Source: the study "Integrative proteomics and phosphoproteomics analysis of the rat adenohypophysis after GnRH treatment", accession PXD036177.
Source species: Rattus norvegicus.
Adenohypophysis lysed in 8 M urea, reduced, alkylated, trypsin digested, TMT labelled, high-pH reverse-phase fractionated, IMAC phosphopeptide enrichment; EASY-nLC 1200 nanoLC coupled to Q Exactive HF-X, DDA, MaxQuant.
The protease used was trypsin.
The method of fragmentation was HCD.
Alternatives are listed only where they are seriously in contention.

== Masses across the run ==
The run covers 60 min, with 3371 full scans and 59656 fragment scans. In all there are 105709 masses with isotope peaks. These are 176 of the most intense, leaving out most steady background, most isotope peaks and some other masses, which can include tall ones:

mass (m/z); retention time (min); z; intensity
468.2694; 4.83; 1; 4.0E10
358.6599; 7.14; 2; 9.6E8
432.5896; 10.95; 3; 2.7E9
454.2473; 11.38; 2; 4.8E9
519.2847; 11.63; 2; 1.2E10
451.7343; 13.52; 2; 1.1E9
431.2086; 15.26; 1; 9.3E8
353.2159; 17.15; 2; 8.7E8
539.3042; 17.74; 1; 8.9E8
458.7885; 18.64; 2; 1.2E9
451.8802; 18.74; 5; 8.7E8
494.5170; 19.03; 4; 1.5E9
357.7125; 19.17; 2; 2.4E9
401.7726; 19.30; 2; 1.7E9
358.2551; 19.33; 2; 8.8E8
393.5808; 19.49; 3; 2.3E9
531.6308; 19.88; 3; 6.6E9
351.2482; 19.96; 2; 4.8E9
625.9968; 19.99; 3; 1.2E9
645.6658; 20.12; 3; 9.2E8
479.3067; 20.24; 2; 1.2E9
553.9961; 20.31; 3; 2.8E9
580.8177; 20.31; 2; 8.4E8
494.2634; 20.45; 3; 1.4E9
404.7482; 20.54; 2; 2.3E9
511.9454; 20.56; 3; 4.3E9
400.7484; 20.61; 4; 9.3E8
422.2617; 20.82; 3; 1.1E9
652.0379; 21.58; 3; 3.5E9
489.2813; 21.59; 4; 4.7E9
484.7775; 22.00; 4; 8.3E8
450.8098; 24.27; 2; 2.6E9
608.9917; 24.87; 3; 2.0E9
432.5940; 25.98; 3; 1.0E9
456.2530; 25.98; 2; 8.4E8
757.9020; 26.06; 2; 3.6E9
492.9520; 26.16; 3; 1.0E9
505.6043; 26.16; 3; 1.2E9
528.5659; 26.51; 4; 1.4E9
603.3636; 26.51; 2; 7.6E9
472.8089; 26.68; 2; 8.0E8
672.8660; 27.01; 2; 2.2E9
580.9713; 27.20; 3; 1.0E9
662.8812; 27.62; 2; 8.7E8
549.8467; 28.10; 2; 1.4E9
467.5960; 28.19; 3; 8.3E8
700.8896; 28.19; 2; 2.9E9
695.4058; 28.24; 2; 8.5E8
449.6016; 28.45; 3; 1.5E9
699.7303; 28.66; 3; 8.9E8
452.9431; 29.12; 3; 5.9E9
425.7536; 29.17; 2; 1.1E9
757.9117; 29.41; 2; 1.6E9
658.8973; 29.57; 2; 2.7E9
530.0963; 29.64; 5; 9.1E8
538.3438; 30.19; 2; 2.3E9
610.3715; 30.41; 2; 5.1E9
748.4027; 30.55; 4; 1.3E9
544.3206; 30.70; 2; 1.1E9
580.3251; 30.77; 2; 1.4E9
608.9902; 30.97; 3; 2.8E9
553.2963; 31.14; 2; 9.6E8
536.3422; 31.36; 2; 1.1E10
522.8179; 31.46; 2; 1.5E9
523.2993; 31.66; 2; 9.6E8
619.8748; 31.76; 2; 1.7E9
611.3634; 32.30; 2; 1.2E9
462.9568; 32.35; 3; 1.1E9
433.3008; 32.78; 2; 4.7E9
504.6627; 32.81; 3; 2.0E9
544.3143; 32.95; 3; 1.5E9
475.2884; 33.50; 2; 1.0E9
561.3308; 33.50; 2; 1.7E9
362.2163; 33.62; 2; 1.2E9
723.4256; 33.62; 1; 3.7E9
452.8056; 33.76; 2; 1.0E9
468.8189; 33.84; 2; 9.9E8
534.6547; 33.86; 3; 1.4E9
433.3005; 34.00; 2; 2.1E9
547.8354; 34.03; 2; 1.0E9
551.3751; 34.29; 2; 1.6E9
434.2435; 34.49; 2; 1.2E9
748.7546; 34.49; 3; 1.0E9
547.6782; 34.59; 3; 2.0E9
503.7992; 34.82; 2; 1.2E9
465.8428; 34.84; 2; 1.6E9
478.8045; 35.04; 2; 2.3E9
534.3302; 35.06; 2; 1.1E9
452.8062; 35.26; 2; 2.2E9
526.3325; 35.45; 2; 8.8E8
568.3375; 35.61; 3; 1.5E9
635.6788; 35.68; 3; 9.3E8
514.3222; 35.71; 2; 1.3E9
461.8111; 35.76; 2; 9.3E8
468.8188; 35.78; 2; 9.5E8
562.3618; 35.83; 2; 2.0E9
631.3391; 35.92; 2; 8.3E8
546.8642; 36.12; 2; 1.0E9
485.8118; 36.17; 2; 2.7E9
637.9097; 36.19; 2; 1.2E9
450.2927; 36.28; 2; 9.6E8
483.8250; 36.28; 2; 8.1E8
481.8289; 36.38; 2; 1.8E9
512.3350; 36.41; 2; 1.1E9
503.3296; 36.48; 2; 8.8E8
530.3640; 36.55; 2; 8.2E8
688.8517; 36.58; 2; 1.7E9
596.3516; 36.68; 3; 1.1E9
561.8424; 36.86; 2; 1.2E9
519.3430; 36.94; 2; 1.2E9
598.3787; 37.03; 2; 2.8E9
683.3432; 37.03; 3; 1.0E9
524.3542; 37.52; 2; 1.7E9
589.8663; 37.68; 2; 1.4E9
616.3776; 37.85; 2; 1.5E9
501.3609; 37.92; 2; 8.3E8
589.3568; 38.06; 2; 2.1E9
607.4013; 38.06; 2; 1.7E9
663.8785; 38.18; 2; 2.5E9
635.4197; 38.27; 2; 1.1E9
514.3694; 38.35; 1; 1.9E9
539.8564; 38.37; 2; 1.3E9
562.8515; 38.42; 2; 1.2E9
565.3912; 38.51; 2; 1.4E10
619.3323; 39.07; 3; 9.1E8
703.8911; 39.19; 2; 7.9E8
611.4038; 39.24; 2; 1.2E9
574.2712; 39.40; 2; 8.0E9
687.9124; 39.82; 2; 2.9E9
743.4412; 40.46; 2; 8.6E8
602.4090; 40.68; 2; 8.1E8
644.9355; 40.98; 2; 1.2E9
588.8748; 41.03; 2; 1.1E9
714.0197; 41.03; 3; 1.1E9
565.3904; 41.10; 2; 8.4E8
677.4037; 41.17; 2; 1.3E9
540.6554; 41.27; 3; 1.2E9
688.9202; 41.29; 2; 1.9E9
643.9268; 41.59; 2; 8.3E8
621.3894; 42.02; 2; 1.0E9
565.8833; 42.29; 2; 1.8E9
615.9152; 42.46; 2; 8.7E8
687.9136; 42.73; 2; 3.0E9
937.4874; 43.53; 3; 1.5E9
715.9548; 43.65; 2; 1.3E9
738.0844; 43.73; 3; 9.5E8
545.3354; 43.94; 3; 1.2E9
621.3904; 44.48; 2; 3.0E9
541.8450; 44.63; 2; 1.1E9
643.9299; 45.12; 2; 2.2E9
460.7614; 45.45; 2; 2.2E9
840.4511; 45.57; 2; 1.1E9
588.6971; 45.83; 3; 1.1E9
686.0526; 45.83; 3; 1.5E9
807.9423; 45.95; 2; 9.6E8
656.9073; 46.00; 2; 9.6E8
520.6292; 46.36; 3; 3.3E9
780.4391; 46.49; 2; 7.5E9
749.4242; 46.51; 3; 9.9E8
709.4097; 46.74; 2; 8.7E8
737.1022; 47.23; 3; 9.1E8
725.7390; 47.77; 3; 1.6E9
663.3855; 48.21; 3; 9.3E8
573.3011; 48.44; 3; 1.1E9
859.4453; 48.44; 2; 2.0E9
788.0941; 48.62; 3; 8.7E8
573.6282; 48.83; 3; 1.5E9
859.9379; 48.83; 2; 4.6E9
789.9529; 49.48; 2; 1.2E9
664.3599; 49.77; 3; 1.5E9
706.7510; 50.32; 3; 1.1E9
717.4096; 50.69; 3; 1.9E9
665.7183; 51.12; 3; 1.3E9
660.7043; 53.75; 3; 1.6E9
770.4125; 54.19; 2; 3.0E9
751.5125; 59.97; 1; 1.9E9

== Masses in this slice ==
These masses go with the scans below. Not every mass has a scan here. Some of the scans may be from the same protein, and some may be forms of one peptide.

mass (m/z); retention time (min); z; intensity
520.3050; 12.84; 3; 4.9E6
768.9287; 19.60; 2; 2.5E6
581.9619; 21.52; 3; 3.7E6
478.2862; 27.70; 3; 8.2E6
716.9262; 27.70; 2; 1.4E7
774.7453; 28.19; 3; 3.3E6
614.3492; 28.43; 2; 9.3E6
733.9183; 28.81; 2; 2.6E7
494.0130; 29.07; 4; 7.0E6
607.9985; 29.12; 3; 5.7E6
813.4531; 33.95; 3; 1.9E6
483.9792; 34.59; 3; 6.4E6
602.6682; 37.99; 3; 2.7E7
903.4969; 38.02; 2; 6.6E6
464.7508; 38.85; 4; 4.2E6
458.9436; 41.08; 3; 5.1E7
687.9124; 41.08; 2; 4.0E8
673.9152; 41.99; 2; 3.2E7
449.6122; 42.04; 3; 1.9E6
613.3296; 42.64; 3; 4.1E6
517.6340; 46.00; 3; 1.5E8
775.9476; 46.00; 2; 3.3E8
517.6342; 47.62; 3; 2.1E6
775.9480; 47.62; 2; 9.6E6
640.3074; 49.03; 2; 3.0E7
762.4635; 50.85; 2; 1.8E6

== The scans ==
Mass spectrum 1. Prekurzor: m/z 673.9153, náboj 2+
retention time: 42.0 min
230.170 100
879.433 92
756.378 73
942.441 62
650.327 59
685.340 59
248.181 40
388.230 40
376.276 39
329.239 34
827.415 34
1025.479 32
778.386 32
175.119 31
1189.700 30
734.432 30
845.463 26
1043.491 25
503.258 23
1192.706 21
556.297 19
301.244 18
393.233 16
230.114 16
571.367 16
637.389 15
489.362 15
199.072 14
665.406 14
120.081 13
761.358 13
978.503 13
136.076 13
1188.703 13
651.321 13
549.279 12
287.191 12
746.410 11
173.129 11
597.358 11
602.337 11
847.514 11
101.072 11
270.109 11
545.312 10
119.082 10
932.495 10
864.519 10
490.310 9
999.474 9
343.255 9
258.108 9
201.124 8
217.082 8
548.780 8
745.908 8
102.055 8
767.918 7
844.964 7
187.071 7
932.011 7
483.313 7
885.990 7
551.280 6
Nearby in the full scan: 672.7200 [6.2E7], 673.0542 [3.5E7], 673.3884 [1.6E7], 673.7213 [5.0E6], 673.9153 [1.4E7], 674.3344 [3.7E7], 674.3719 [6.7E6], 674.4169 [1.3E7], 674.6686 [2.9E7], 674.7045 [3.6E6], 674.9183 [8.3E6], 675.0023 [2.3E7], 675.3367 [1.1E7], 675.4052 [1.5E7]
ID: [+229.1629]-GPVNIFNK[+229.1629] (prob. 90%)
Peaks accounted for: tag ion at 230.170 | y1 at 376.276 | y3 at 637.389 | parent-NH3^2 at 665.406 | imm. F at 120.081 | b1 at 287.191 | b4 at 597.358 | y5 at 864.519 | b3 at 483.313
Probable co-eluting peptide: [+229.1629]-YYEAADTVTQFDNVR/3 at m/z 674.33, with y1 at 175.119 | y3 at 388.230 | y4 at 503.258 | b2 at 556.297 | y5 at 650.327 | b3 at 685.340 | b4 at 756.378 | y6 at 778.386 | b5 at 827.415 | y7 at 879.433 | b6 at 942.441 | y8 at 978.503 | b7 at 1043.491

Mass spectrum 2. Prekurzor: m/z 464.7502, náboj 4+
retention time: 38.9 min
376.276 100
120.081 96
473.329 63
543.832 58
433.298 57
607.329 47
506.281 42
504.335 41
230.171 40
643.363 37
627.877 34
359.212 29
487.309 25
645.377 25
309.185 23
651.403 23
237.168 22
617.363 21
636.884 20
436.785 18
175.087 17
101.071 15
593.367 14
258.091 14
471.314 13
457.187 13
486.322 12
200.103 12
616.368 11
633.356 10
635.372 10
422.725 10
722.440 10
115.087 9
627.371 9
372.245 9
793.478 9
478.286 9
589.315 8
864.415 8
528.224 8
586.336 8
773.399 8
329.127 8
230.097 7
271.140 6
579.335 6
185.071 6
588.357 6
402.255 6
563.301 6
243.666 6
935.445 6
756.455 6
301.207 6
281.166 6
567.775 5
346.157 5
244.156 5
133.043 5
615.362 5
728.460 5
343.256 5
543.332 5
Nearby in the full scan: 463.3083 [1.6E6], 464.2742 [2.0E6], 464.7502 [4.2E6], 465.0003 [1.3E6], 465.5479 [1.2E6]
ID: [+229.1629]-EFTPC[+57.0215]AQAAFQK[+229.1629] (prob. 99%)
Peaks accounted for: y1 at 376.276 | imm. F at 120.081 | b3 at 607.329 | b2 at 506.281 | y2 at 504.335 | tag ion at 230.171 | b1 at 359.212 | y2-NH3 at 487.309 | y3 at 651.403 | imm. Q at 101.071 | internal PC[+57.0215]AQ at 457.187 | y2-H2O at 486.322 | y4 at 722.440 | y5 at 793.478 | a2 at 478.286 | b3-H2O at 589.315 | b5 at 864.415 | internal PC[+57.0215]AQA at 528.224 | internal PC[+57.0215]A at 329.127 | internal AQA at 271.140 | a3 at 579.335 | b6 at 935.445 | y2-NH3^2 at 244.156 | imm. C(cam) at 133.043

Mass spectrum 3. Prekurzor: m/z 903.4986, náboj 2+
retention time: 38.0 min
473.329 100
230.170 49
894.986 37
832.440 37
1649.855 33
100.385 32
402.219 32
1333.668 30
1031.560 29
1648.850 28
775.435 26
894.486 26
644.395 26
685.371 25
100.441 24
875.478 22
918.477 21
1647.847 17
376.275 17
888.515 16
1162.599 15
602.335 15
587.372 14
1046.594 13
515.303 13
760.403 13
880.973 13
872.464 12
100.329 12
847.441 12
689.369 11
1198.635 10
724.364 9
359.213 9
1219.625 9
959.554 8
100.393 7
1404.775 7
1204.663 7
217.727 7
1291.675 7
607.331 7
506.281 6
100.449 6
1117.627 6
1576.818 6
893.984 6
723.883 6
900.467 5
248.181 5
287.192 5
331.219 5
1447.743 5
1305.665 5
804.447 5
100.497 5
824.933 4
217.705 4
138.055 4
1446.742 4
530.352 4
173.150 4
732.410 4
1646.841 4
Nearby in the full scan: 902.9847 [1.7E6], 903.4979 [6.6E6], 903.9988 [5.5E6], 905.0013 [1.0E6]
ID: [+229.1629]-GDLSSASAIMGNPK[+229.1629] (prob. 99%)
Peaks accounted for: y2 at 473.329 | tag ion at 230.170 | parent-NH3^2 at 894.986 | b2 at 402.219 | b12 at 1333.668 | b9 at 1031.560 | y5 at 775.435 | parent-H2O^2 at 894.486 | y4 at 644.395 | b8 at 918.477 | y1 at 376.275 | y6 at 888.515 | b10 at 1162.599 | b4 at 602.335 | y3 at 587.372 | y8 at 1046.594 | b3 at 515.303 | b6 at 760.403 | b7 at 847.441 | b5 at 689.369 | b11 at 1219.625 | y7 at 959.554 | y12 at 1404.775 | y10 at 1204.663 | y11 at 1291.675 | y9 at 1117.627 | b8-H2O at 900.467 | b1 at 287.192 | a12 at 1305.665 | a6 at 732.410

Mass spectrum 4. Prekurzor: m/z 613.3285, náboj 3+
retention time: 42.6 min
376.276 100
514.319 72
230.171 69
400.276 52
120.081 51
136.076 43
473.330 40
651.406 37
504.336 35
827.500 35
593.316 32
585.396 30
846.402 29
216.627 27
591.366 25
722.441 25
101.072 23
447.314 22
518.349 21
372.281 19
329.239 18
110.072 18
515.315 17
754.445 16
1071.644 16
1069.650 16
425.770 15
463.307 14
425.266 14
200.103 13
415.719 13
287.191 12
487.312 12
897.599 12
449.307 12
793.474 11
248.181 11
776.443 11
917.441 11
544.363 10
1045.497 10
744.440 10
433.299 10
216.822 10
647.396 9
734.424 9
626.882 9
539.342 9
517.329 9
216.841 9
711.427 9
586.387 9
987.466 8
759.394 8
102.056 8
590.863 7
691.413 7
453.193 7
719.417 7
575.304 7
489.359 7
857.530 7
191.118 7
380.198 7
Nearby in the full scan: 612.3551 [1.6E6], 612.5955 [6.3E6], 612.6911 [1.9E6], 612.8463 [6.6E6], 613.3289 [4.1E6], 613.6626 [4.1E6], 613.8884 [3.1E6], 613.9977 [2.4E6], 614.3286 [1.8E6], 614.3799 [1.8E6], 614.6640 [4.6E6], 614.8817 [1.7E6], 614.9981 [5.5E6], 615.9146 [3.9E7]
Compared with scan 2, the neutral mass is about 18.01 Da lighter. Recurring here: that scan's y1, y2, y3, y4 and y5. Shifted by that mass: scan 2's b5 to 846.402, b6 to 917.441.
ID: [+229.1629]-EFT[-18.0106]PC[+57.0215]AQAAFQK[+229.1629] (prob. 65%) or [+229.1629]-E[-18.0106]FTPC[+57.0215]AQAAFQK[+229.1629] (prob. 20%) or something else (prob. 15%)
Fragments explained for the first candidate: y1 at 376.276 | tag ion at 230.171 | imm. F at 120.081 | y3 at 651.406 | y2 at 504.336 | b5 at 846.402 | y4 at 722.441 | imm. Q at 101.072 | y2-NH3 at 487.312 | y5 at 793.474 | b6 at 917.441 | b7 at 1045.497 | imm. E at 102.056

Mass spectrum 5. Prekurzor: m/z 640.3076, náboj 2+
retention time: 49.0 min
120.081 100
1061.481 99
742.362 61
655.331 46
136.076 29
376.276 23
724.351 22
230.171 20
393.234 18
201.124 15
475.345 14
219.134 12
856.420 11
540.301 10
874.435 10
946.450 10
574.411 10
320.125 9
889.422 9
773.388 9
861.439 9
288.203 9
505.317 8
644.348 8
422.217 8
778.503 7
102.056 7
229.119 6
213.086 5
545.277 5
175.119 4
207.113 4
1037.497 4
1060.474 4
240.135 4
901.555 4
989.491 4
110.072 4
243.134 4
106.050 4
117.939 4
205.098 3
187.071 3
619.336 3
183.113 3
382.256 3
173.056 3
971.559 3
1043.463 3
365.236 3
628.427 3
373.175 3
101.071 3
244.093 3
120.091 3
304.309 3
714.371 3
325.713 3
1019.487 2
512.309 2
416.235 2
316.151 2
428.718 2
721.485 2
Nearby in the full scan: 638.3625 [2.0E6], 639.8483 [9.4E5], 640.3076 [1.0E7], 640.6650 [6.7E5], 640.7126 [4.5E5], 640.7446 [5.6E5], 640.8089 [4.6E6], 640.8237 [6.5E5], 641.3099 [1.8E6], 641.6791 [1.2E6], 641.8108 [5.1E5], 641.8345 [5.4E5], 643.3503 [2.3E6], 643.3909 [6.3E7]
ID: [+229.1629]-YFDSFGDLS (prob. 99%)
Peaks accounted for: imm. F at 120.081 | b7 at 1061.481 | b4 at 742.362 | b3 at 655.331 | imm. Y at 136.076 | b4-H2O at 724.351 | tag ion at 230.171 | b1 at 393.234 | y2-H2O at 201.124 | y2 at 219.134 | b2 at 540.301 | b6 at 946.450 | internal FGD at 320.125 | b5 at 889.422 | a5 at 861.439 | internal DL at 229.119 | y1 at 106.050 | internal FG at 205.098 | internal GD at 173.056 | b7-H2O at 1043.463 | a1 at 365.236 | y4-H2O at 373.175 | a4 at 714.371 | a2 at 512.309 | y3-H2O at 316.151

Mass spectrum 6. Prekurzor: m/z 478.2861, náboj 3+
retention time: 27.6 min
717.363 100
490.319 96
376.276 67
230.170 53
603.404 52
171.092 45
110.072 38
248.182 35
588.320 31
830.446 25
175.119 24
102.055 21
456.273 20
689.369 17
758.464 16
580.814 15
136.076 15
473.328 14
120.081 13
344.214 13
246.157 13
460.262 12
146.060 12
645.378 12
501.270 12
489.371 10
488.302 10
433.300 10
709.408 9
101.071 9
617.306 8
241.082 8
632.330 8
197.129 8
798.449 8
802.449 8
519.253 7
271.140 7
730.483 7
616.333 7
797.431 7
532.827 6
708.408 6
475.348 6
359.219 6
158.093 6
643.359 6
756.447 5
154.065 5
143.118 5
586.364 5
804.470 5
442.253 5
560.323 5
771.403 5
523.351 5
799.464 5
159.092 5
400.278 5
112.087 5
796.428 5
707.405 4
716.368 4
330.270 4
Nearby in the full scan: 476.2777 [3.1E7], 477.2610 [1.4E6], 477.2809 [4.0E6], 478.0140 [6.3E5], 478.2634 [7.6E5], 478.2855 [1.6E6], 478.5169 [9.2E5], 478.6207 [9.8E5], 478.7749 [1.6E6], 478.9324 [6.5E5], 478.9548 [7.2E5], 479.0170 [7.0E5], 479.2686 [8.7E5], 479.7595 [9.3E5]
ID: [+229.1629]-ETQEIINK[+229.1629] (prob. 99%)
Peaks accounted for: b4 at 717.363 | y2 at 490.319 | y1 at 376.276 | tag ion at 230.170 | y3 at 603.404 | b3 at 588.320 | b5 at 830.446 | imm. E at 102.055 | a4 at 689.369 | b2 at 460.262 | imm. Q at 101.071 | a5 at 802.449 | b2-H2O at 442.253 | a3 at 560.323

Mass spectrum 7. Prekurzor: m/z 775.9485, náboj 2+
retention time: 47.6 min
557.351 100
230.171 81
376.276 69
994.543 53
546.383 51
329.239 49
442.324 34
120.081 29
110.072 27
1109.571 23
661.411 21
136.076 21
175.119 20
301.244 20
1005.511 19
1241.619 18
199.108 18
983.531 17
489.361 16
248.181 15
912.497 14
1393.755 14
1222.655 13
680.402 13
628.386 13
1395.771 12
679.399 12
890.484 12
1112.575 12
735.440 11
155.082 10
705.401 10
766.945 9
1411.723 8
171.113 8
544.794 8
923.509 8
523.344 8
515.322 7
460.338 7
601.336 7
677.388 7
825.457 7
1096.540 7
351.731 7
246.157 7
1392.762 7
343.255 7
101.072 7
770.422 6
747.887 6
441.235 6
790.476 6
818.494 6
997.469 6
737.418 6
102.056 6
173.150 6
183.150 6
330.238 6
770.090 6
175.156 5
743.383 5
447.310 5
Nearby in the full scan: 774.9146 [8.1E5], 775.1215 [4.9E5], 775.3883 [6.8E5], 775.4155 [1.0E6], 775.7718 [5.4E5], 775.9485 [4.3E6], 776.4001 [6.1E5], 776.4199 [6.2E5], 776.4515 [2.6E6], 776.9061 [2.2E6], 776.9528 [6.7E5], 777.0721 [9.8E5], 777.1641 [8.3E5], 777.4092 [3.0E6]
ID: [+229.1629]-VIN[+0.9840]AFDDGLK[+229.1629] (prob. 99%)
Peaks accounted for: b3 at 557.351 | tag ion at 230.171 | y1 at 376.276 | y7 at 994.543 | y3 at 546.383 | b1 at 329.239 | b2 at 442.324 | imm. F at 120.081 | y8 at 1109.571 | y4 at 661.411 | a1 at 301.244 | b7 at 1005.511 | y2 at 489.361 | y9 at 1222.655 | b4 at 628.386 | b6 at 890.484 | parent-H2O^2 at 766.945 | internal GL at 171.113 | y6 at 923.509

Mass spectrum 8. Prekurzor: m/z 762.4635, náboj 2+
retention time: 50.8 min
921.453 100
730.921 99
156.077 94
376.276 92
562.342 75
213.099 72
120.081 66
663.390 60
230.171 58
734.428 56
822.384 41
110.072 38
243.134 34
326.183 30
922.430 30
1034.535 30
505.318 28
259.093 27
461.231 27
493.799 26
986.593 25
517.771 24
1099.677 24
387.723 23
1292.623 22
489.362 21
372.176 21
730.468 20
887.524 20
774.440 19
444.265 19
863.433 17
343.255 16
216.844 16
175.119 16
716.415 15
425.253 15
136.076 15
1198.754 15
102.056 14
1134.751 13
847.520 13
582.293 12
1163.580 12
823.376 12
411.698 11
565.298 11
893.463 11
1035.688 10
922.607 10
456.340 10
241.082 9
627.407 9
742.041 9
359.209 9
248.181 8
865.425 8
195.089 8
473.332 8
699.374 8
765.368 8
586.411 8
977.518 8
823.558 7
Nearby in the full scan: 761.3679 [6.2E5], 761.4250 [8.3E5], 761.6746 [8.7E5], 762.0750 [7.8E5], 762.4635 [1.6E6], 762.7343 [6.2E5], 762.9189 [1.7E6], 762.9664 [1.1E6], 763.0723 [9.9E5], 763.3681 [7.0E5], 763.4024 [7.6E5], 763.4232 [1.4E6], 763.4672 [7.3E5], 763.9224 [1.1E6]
ID: [+229.1629]-LLGNM[+15.9949]IVIVLGH (prob. 99%)
Peaks accounted for: y1 at 156.077 | y2 at 213.099 | tag ion at 230.171 | imm. H at 110.072 | y3 at 326.183 | b7 at 986.593 | b8 at 1099.677 | parent-CH4SO^2 at 730.468 | b6 at 887.524 | b5 at 774.440 | b1 at 343.255 | y4 at 425.253 | b9 at 1198.754 | b9-CH4SO at 1134.751 | b2 at 456.340 | b4 at 627.407 | y2-H2O at 195.089

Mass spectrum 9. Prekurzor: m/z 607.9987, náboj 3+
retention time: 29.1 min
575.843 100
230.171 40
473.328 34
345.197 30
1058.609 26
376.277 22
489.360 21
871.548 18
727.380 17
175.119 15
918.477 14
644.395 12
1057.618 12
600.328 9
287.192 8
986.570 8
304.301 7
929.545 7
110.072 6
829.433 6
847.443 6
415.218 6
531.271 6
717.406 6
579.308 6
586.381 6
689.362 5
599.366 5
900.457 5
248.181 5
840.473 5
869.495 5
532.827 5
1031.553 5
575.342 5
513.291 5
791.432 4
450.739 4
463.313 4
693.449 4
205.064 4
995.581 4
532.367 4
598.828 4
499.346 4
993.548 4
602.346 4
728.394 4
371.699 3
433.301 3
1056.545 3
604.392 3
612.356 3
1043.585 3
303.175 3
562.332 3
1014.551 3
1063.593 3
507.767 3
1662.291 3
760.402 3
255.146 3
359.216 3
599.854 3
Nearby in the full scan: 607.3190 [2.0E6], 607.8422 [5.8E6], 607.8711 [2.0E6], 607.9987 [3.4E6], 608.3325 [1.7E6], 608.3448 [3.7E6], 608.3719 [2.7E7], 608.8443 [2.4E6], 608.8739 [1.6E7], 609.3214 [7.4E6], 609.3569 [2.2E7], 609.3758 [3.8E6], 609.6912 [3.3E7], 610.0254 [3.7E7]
Compared with scan 3, this peptide measures about 15.99 Da heavier. Shared peaks include that scan's b5, b6, b7, b8, b9, y1, y2 and y4. Shifted by that mass: scan 3's y5 to 791.432.
ID: [+229.1629]-GDLSSASAIM[+15.9949]GNPK[+229.1629] (prob. 99%)
Peaks accounted for: tag ion at 230.171 | y2 at 473.328 | y1 at 376.277 | b8 at 918.477 | y4 at 644.395 | b1 at 287.192 | b7-H2O at 829.433 | b7 at 847.443 | b5 at 689.362 | b8-H2O at 900.457 | b9 at 1031.553 | y5 at 791.432 | b4 at 602.346 | b6 at 760.402

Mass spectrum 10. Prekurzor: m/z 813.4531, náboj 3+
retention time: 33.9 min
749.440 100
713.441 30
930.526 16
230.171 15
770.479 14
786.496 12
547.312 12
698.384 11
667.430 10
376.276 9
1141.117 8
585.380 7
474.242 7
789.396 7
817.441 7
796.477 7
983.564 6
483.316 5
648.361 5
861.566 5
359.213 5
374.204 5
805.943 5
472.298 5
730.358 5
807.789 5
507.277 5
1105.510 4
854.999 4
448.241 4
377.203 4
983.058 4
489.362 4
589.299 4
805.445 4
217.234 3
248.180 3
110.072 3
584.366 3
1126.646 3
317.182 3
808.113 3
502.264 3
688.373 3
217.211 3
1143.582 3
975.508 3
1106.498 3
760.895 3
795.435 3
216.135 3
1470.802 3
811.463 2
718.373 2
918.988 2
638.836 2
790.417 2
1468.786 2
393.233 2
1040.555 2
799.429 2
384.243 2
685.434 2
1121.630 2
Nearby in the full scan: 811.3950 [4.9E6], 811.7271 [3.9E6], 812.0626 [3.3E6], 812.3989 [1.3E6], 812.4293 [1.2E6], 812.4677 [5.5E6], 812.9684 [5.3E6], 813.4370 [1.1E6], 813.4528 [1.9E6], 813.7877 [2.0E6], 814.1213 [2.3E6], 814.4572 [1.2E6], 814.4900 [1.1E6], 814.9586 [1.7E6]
ID: [+229.1629]-EDGAGAPYDK[+229.1629]DSTAIIK[+229.1629] (prob. 90%)
Peaks accounted for: tag ion at 230.171 | y8^2 at 667.430 | y1 at 376.276 | b2 at 474.242 | b11^2 at 789.396 | y15^2+i at 983.564 | y6 at 861.566 | b1 at 359.213 | b6 at 730.358 | parent-NH3^3 at 807.789 | b9 at 1105.510 | y11^2 at 854.999 | y15^2 at 983.058 | y2 at 489.362 | b15^2 at 975.508 | y16^2 at 1040.555

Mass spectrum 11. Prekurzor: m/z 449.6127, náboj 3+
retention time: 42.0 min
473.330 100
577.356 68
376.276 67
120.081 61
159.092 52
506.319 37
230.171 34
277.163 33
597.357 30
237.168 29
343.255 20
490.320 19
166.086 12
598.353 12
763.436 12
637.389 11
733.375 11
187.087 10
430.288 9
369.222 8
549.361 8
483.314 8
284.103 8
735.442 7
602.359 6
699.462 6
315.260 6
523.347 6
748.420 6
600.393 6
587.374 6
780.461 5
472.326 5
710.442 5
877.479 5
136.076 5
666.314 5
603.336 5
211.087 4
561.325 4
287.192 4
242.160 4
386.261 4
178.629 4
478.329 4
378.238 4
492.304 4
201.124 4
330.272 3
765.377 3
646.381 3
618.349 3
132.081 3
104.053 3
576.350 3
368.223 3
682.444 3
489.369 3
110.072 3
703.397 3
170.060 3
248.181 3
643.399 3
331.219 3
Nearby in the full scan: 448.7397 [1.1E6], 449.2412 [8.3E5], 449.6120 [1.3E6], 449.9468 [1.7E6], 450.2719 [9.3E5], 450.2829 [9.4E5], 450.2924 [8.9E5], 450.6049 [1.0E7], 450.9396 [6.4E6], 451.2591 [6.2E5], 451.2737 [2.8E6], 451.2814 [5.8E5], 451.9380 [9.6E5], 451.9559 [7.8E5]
The same neutral mass as scan 1, in a different charge state and at about the same time. Recurring here: that scan's b1, b3, b4, y1 and y3.
ID: [+229.1629]-GPVNIFNK[+229.1629] (prob. 99%)
Peaks accounted for: y1 at 376.276 | imm. F at 120.081 | tag ion at 230.171 | b4 at 597.357 | y2 at 490.320 | y3 at 637.389 | b3 at 483.314 | b5 at 710.442 | b1 at 287.192 | a5 at 682.444
Probable co-eluting peptide: [+229.1629]-LYAWNPK[+229.1629]/3 at m/z 450.61, with y2 at 473.330 | b2 at 506.319 | b3 at 577.356 | y3 at 587.374 | b4 at 763.436 | b5 at 877.479

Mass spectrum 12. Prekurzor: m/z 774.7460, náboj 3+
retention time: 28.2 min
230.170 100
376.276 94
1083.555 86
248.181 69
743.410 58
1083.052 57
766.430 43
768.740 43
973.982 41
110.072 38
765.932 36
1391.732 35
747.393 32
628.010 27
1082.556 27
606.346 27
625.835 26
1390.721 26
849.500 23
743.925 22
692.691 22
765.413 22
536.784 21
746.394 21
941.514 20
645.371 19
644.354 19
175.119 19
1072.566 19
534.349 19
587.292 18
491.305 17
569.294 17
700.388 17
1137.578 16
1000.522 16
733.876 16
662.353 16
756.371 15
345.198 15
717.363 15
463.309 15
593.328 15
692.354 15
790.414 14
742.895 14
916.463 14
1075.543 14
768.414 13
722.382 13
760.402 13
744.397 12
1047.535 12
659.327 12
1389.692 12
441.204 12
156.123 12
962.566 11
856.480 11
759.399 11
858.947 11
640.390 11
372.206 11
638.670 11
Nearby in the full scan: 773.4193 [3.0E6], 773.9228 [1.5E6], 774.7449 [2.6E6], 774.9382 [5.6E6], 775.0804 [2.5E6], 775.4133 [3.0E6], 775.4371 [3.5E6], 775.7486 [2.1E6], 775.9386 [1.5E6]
ID: unassigned

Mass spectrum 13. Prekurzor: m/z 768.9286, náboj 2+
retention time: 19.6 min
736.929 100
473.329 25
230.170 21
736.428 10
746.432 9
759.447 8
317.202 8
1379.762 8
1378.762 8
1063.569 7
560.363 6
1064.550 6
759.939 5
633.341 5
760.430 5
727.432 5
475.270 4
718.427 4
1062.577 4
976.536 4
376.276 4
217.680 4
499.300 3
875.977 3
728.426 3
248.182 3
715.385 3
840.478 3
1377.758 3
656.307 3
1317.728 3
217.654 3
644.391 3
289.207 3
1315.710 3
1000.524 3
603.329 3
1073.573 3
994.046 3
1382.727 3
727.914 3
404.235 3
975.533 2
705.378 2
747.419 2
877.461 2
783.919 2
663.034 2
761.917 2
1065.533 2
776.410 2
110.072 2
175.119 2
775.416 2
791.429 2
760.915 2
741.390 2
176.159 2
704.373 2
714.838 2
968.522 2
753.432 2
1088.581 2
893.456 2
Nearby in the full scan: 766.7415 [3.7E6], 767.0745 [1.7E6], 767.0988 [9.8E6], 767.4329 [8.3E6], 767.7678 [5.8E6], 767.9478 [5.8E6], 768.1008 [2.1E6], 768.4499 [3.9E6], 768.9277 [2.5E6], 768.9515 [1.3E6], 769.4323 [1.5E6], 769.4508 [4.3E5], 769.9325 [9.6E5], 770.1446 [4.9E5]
Relative to scan 9, this peptide measures about 285.13 Da lighter. Recurring here: that scan's y1, y2, y4 and y5. Moved by the same mass: scan 9's b5 to 404.235 (b2 here), b6 to 475.270 (b3 here), b8 to 633.341 (b5 here), b9 to 746.432 (b6 here).
ID: [+229.1629]-SSASAIM[+15.9949]GNPK[+229.1629] (prob. 99%)
Peaks accounted for: parent-CH4SO^2 at 736.929 | y2 at 473.329 | tag ion at 230.170 | b6 at 746.432 | b1 at 317.202 | b5 at 633.341 | y5-CH4SO at 727.432 | b3 at 475.270 | a6 at 718.427 | y8 at 1062.577 | y1 at 376.276 | y4 at 644.391 | a1 at 289.207 | b9-CH4SO at 1000.524 | b2 at 404.235 | y5 at 791.429 | b7 at 893.456

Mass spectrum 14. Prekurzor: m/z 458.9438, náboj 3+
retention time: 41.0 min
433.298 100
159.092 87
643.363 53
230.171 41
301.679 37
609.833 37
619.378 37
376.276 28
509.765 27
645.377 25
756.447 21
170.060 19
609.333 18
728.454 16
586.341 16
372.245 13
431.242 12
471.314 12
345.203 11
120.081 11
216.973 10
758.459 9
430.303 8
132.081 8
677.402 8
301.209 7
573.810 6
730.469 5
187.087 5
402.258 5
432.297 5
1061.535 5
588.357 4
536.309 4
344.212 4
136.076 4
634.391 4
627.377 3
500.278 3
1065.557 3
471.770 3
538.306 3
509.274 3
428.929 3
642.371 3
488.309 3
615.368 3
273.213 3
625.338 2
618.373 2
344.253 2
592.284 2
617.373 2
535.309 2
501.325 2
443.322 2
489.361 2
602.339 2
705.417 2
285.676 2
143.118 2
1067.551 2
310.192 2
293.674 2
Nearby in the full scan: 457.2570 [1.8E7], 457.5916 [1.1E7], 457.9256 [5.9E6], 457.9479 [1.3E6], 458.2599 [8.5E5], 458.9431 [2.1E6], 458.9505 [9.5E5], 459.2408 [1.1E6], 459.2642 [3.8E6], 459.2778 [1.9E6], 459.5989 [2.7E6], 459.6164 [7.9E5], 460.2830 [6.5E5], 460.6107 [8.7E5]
ID: [+229.1629]-AAVN[+0.9840]GLWGK[+229.1629] (prob. 99%)
Peaks accounted for: y2 at 433.298 | imm. W at 159.092 | b5 at 643.363 | tag ion at 230.171 | y3-NH3^2 at 301.679 | y3 at 619.378 | y1 at 376.276 | b6 at 756.447 | a6 at 728.454 | b4 at 586.341 | b2 at 372.245 | b3 at 471.314 | b1 at 301.209 | a5 at 615.368 | a1 at 273.213 | a2 at 344.253 | a3 at 443.322 | y3^2 at 310.192

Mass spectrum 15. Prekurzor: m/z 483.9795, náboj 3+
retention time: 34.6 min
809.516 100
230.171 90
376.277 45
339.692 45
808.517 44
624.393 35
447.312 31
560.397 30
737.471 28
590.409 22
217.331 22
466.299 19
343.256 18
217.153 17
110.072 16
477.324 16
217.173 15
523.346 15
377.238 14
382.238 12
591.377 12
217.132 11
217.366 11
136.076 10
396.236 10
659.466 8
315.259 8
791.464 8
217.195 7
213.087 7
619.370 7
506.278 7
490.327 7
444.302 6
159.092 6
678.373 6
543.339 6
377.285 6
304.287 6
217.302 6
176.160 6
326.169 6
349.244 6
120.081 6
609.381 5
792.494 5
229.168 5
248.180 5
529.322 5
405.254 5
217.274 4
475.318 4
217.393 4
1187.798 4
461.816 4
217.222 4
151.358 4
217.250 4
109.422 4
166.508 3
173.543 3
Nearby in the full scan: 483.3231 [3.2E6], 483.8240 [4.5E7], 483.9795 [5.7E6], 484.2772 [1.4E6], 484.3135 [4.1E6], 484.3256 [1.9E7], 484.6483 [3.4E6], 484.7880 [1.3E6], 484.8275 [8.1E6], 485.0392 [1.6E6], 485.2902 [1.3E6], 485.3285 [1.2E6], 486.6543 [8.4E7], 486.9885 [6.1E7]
ID: [+229.1629]-VHPDLVIAK[+229.1629] (prob. 99%)
Peaks accounted for: tag ion at 230.171 | y1 at 376.277 | b4^2 at 339.692 | y2 at 447.312 | y3 at 560.397 | b2 at 466.299 | imm. H at 110.072 | b5^2 at 396.236 | y4 at 659.466 | b5 at 791.464 | b4 at 678.373 | internal PDL at 326.169

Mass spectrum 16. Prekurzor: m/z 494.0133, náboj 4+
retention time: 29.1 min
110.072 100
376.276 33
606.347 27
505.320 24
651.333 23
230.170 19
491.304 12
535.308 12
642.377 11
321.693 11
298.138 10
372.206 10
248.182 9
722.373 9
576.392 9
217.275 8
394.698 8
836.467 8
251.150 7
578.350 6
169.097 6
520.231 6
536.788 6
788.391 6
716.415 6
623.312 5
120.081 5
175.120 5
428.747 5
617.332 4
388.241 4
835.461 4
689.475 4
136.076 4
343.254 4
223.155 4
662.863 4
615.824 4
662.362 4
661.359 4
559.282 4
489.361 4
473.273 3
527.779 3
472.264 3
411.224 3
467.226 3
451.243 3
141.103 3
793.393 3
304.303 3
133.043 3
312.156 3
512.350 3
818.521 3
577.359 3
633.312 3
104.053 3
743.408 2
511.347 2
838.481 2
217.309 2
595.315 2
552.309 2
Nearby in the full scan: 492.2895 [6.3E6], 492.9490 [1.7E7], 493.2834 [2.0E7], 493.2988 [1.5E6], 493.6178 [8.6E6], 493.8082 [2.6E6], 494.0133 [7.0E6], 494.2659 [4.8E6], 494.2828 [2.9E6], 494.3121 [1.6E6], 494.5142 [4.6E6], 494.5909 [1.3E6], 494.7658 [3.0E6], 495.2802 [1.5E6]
ID: [+229.1629]-GTFAHLSELHC[+57.0215]DK[+229.1629] (prob. 99%)
Peaks accounted for: imm. H at 110.072 | y1 at 376.276 | b4 at 606.347 | y3 at 651.333 | tag ion at 230.170 | y2 at 491.304 | b3 at 535.308 | b5^2 at 372.206 | y4^2 at 394.698 | internal HL at 251.150 | a4 at 578.350 | b8^2 at 536.788 | y4 at 788.391 | imm. F at 120.081 | b6^2 at 428.747 | b2 at 388.241 | internal HL-CO at 223.155 | y8^2 at 615.824 | y7^2 at 559.282 | b8-H2O^2 at 527.779 | b7^2 at 472.264 | internal HLSE at 467.226 | y5^2 at 451.243 | imm. C(cam) at 133.043 | b5 at 743.408 | b6-H2O at 838.481

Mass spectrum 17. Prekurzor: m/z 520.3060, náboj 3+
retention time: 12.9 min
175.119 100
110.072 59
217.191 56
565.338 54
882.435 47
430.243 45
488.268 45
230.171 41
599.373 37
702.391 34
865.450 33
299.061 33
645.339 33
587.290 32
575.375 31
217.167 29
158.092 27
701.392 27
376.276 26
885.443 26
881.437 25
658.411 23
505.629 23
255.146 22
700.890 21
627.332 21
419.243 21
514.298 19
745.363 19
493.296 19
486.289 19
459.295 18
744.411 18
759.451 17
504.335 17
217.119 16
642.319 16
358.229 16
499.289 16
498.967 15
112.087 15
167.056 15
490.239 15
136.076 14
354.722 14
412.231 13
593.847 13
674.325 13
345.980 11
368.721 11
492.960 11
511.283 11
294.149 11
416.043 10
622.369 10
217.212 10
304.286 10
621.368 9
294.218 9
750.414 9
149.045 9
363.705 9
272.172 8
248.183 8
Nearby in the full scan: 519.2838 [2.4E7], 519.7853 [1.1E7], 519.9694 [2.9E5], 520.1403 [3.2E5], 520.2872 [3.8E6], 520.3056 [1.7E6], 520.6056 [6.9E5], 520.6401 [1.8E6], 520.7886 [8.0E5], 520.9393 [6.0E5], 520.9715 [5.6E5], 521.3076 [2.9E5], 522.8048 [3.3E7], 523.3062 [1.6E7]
ID: [+229.1629]-K[+229.1629]TGATPN[+0.9840]GTPR (prob. 99%)
Peaks accounted for: y1 at 175.119 | b7^2 at 565.338 | y4 at 430.243 | tag ion at 230.171 | y1-NH3 at 158.092 | y2-NH3 at 255.146 | parent-H2O^3 at 514.298 | b5^2 at 459.295 | y6 at 642.319 | imm. R-NH3 at 112.087 | y4-H2O at 412.231 | b8^2 at 593.847 | b1^2 at 294.218 | y2 at 272.172

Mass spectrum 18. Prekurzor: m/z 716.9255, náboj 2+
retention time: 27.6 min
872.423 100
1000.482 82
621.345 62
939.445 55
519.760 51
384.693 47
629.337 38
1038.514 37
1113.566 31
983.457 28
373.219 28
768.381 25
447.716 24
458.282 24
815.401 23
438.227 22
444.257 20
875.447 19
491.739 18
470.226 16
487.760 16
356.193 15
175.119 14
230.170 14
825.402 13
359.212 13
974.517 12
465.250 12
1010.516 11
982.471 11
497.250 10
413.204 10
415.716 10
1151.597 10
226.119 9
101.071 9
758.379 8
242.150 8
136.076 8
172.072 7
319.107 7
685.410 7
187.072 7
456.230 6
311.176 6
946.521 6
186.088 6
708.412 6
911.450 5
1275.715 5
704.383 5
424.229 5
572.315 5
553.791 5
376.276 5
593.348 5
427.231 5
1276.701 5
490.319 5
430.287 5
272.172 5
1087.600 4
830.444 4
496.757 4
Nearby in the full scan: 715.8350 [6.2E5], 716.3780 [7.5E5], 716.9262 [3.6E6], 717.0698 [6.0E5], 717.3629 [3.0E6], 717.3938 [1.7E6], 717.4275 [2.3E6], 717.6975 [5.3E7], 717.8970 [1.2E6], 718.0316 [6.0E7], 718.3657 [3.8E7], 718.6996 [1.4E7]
The same neutral mass as scan 6, at another charge and at about the same time. The peaks in common include that scan's b5, y1 and y2.
ID: [+229.1629]-ETQEIINK[+229.1629] (prob. 90%)
Peaks accounted for: tag ion at 230.170 | b1 at 359.212 | imm. Q at 101.071 | parent-NH3^2 at 708.412 | y1 at 376.276 | y2 at 490.319 | b5 at 830.444
Probable co-eluting peptide: [+229.1629]-EVYM[+15.9949]GNVIQGGEGQAPTR/3 at m/z 717.70, with y1 at 175.119 | y3 at 373.219 | y4 at 444.257 | b2 at 458.282 | y5 at 572.315 | b3 at 621.345 | y6 at 629.337 | y7 at 758.379 | b4 at 768.381 | y8 at 815.401 | b5 at 825.402 | y9 at 872.423 | b6 at 939.445 | y10 at 1000.482 | b7 at 1038.514 | y11 at 1113.566 | b8 at 1151.597

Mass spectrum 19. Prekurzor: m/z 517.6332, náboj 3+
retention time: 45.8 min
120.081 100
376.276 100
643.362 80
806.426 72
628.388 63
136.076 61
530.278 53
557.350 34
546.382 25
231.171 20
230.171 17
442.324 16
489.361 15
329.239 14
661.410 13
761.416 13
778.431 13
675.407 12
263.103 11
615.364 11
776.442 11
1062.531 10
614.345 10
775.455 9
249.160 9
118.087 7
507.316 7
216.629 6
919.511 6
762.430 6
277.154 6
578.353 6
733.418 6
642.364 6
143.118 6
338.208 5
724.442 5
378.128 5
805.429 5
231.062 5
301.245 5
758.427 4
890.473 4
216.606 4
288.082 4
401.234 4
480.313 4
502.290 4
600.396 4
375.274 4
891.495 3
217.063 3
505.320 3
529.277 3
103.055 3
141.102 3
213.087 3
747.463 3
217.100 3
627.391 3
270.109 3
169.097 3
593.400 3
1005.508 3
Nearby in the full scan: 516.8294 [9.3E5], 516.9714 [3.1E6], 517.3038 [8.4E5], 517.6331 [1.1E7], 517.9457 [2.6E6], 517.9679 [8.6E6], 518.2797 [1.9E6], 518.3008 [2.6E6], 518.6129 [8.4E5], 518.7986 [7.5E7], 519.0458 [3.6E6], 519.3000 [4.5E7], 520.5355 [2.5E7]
Same neutral mass as scan 7, in a different charge state, but 2 min earlier. The peaks in common include scan 7's b2, b3, b4, b7, y1, y2, y3 and y4.
ID: [+229.1629]-VIN[+0.9840]AFDDGLK[+229.1629] (prob. 99%)
Peaks accounted for: imm. F at 120.081 | y1 at 376.276 | b4 at 628.388 | b3 at 557.350 | y3 at 546.382 | tag ion at 230.171 | b2 at 442.324 | y2 at 489.361 | b1 at 329.239 | y4 at 661.410 | internal FD at 263.103 | y5 at 776.442 | b8 at 1062.531 | b5 at 775.455 | internal FDD at 378.128 | internal DD at 231.062 | a1 at 301.245 | b5-NH3 at 758.427 | internal DDG at 288.082 | a4 at 600.396 | a5 at 747.463 | b7 at 1005.508

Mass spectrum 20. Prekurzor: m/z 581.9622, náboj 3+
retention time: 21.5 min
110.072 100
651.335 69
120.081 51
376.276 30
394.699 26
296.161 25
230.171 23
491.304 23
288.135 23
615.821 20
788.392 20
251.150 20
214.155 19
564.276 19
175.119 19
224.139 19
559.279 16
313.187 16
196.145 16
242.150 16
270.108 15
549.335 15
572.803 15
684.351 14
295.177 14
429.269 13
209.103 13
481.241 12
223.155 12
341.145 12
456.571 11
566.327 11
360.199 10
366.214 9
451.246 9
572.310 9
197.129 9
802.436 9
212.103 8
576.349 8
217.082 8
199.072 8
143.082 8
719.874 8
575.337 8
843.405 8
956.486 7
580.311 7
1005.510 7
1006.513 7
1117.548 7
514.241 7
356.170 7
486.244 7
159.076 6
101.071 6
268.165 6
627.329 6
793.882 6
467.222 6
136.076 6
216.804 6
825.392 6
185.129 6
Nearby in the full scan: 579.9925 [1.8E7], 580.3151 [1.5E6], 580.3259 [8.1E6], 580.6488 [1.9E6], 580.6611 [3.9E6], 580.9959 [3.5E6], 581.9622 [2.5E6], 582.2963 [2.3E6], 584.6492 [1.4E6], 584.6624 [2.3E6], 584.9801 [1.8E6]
Compared with scan 16, the neutral mass is about 229.16 Da lighter. Shared peaks include that scan's y1, y2, y3, y4, y4^2, y5^2, y7^2 and y8^2. Shifted by that mass: that scan's b2 to 159.076, b5 to 514.241.
ID: GTFAHLSELHC[+57.0215]DK[+229.1629] (prob. 99%)
Peaks accounted for: imm. H at 110.072 | y3 at 651.335 | imm. F at 120.081 | y1 at 376.276 | y4^2 at 394.699 | tag ion at 230.171 | y2 at 491.304 | b3-H2O at 288.135 | y8^2 at 615.821 | y4 at 788.392 | internal HL at 251.150 | y7^2 at 559.279 | y9^2 at 684.351 | internal AH at 209.103 | internal HL-CO at 223.155 | y5^2 at 451.246 | internal SE at 217.082 | internal SE-H2O at 199.072 | y10^2 at 719.874 | b8 at 843.405 | b9 at 956.486 | y7 at 1117.548 | b5 at 514.241 | internal FAH at 356.170 | a5 at 486.244 | b2 at 159.076 | b6 at 627.329 | internal HLSE at 467.222 | b8-H2O at 825.392

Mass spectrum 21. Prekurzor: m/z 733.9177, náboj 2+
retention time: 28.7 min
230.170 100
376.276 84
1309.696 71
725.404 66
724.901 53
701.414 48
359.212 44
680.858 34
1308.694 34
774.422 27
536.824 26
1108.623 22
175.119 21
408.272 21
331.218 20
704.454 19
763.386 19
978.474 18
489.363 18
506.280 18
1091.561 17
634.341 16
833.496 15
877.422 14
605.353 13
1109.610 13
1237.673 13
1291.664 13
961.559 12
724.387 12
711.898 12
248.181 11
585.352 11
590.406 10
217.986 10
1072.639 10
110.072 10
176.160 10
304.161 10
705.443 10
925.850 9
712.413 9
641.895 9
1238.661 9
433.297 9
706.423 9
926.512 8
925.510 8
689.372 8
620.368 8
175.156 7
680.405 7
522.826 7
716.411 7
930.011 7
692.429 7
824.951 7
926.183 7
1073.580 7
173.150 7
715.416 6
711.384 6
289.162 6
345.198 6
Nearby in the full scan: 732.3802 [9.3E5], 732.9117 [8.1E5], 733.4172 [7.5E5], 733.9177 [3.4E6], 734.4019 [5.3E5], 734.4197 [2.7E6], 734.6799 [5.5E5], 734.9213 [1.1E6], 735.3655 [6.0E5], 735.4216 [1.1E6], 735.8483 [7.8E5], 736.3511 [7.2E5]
ID: [+229.1629]-EFQENTIK[+229.1629] (prob. 99%)
Peaks accounted for: tag ion at 230.170 | y1 at 376.276 | parent-NH3^2 at 725.404 | b1 at 359.212 | y7 at 1108.623 | a1 at 331.218 | y4 at 704.454 | b4 at 763.386 | b6 at 978.474 | y2 at 489.363 | b2 at 506.280 | b7 at 1091.561 | b3 at 634.341 | y5 at 833.496 | b5 at 877.422 | y6 at 961.559 | y3 at 590.406

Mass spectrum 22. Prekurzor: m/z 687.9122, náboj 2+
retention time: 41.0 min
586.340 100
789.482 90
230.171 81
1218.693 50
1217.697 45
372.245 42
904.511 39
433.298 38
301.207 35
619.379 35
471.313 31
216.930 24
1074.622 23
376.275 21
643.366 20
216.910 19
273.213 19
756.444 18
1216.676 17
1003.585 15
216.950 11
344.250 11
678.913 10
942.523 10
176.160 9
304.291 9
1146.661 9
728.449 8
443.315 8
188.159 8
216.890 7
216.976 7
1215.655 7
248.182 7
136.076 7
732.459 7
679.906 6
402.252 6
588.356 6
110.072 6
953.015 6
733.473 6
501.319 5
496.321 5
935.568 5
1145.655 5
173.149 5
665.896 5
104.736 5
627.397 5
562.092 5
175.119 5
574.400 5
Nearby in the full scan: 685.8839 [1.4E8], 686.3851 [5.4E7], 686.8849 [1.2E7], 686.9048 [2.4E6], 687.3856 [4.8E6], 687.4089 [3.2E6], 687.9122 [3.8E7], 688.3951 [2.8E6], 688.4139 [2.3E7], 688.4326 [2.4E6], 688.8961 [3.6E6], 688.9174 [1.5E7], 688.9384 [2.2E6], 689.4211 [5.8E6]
Same neutral mass as scan 14, in a different charge state and at about the same time. Recurring here: scan 14's b2, b3, b4, b5, b6, y1, y2 and y3.
ID: [+229.1629]-AAVN[+0.9840]GLWGK[+229.1629] (prob. 99%)
Peaks accounted for: b4 at 586.340 | y5 at 789.482 | tag ion at 230.171 | b2 at 372.245 | y6 at 904.511 | y2 at 433.298 | b1 at 301.207 | y3 at 619.379 | b3 at 471.313 | y8 at 1074.622 | y1 at 376.275 | b5 at 643.366 | a1 at 273.213 | b6 at 756.444 | y7 at 1003.585 | a2 at 344.250 | parent-H2O^2 at 678.913 | b7 at 942.523 | a6 at 728.449 | a3 at 443.315 | y4 at 732.459

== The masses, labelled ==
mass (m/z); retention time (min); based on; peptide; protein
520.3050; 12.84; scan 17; [+229.1629]-K[+229.1629]TGATPN[+0.9840]GTPR; Rragd
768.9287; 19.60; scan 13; [+229.1629]-SSASAIM[+15.9949]GNPK[+229.1629]; Hbb (or a close relative)
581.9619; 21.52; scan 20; GTFAHLSELHC[+57.0215]DK[+229.1629]; Hbb (or a close relative)
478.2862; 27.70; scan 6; [+229.1629]-ETQEIINK[+229.1629]; a variant or close relative of LINE-1 retrotransposable element ORF1 protein (Q6TXE2)
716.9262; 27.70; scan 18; [+229.1629]-ETQEIINK[+229.1629]; a variant or close relative of LINE-1 retrotransposable element ORF1 protein (Q6TXE2)
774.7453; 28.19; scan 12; unknown; -
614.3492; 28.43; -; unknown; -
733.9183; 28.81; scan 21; [+229.1629]-EFQENTIK[+229.1629]; LINE-1 retrotransposable element ORF1 protein (Q6TXE2)
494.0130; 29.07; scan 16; [+229.1629]-GTFAHLSELHC[+57.0215]DK[+229.1629]; Hbb (or a close relative)
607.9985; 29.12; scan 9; [+229.1629]-GDLSSASAIM[+15.9949]GNPK[+229.1629]; Hbb (or a close relative)
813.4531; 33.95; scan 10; [+229.1629]-EDGAGAPYDK[+229.1629]DSTAIIK[+229.1629]; Rragd
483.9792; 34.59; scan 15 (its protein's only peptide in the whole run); [+229.1629]-VHPDLVIAK[+229.1629]; Arid4b (rests on one peptide)
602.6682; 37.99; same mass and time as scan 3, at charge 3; [+229.1629]-GDLSSASAIMGNPK[+229.1629]; Hbb (or a close relative)
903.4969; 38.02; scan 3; [+229.1629]-GDLSSASAIMGNPK[+229.1629]; Hbb (or a close relative)
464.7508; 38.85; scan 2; [+229.1629]-EFTPC[+57.0215]AQAAFQK[+229.1629]; Hbb (or a close relative)
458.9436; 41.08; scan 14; [+229.1629]-AAVN[+0.9840]GLWGK[+229.1629]; Hbb (or a close relative)
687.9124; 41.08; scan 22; [+229.1629]-AAVN[+0.9840]GLWGK[+229.1629]; Hbb (or a close relative)
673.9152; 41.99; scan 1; [+229.1629]-GPVNIFNK[+229.1629]; LINE-1 retrotransposable element ORF1 protein (Q6TXE2)
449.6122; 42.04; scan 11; [+229.1629]-GPVNIFNK[+229.1629]; LINE-1 retrotransposable element ORF1 protein (Q6TXE2)
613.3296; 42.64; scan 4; [+229.1629]-EFT[-18.0106]PC[+57.0215]AQAAFQK[+229.1629] (site uncertain); Hbb (or a close relative)
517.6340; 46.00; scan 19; [+229.1629]-VIN[+0.9840]AFDDGLK[+229.1629]; Hbb (or a close relative)
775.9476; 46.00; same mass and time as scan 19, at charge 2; [+229.1629]-VIN[+0.9840]AFDDGLK[+229.1629]; Hbb (or a close relative)
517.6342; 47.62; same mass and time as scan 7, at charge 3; [+229.1629]-VIN[+0.9840]AFDDGLK[+229.1629]; Hbb (or a close relative)
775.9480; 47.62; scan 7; [+229.1629]-VIN[+0.9840]AFDDGLK[+229.1629]; Hbb (or a close relative)
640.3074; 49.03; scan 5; [+229.1629]-YFDSFGDLS; Hbb (or a close relative)
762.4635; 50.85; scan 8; [+229.1629]-LLGNM[+15.9949]IVIVLGH; Hbb (or a close relative)

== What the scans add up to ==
- Scans 1, 6, 11, 18 and 21: 3 peptides of LINE-1 retrotransposable element ORF1 protein (Q6TXE2) or of its close relatives.
- Scans 2, 3, 4, 5, 7, 8, 9, 13, 14, 16, 19, 20 and 22: 8 peptides of Hemoglobin subunit beta-1 (Hbb, P02091). These scans cover residues 10-18, 42-60, 68-77, 84-96, 106-117 and 122-133 of its 147 residues. 4 of the peptides could also come from a close relative.
- Scans 10 and 17: 2 peptides of Ras-related GTP-binding protein (Rragd, A0A9K3Y831). These scans cover residues 303-319 and 386-396 of its 399 residues.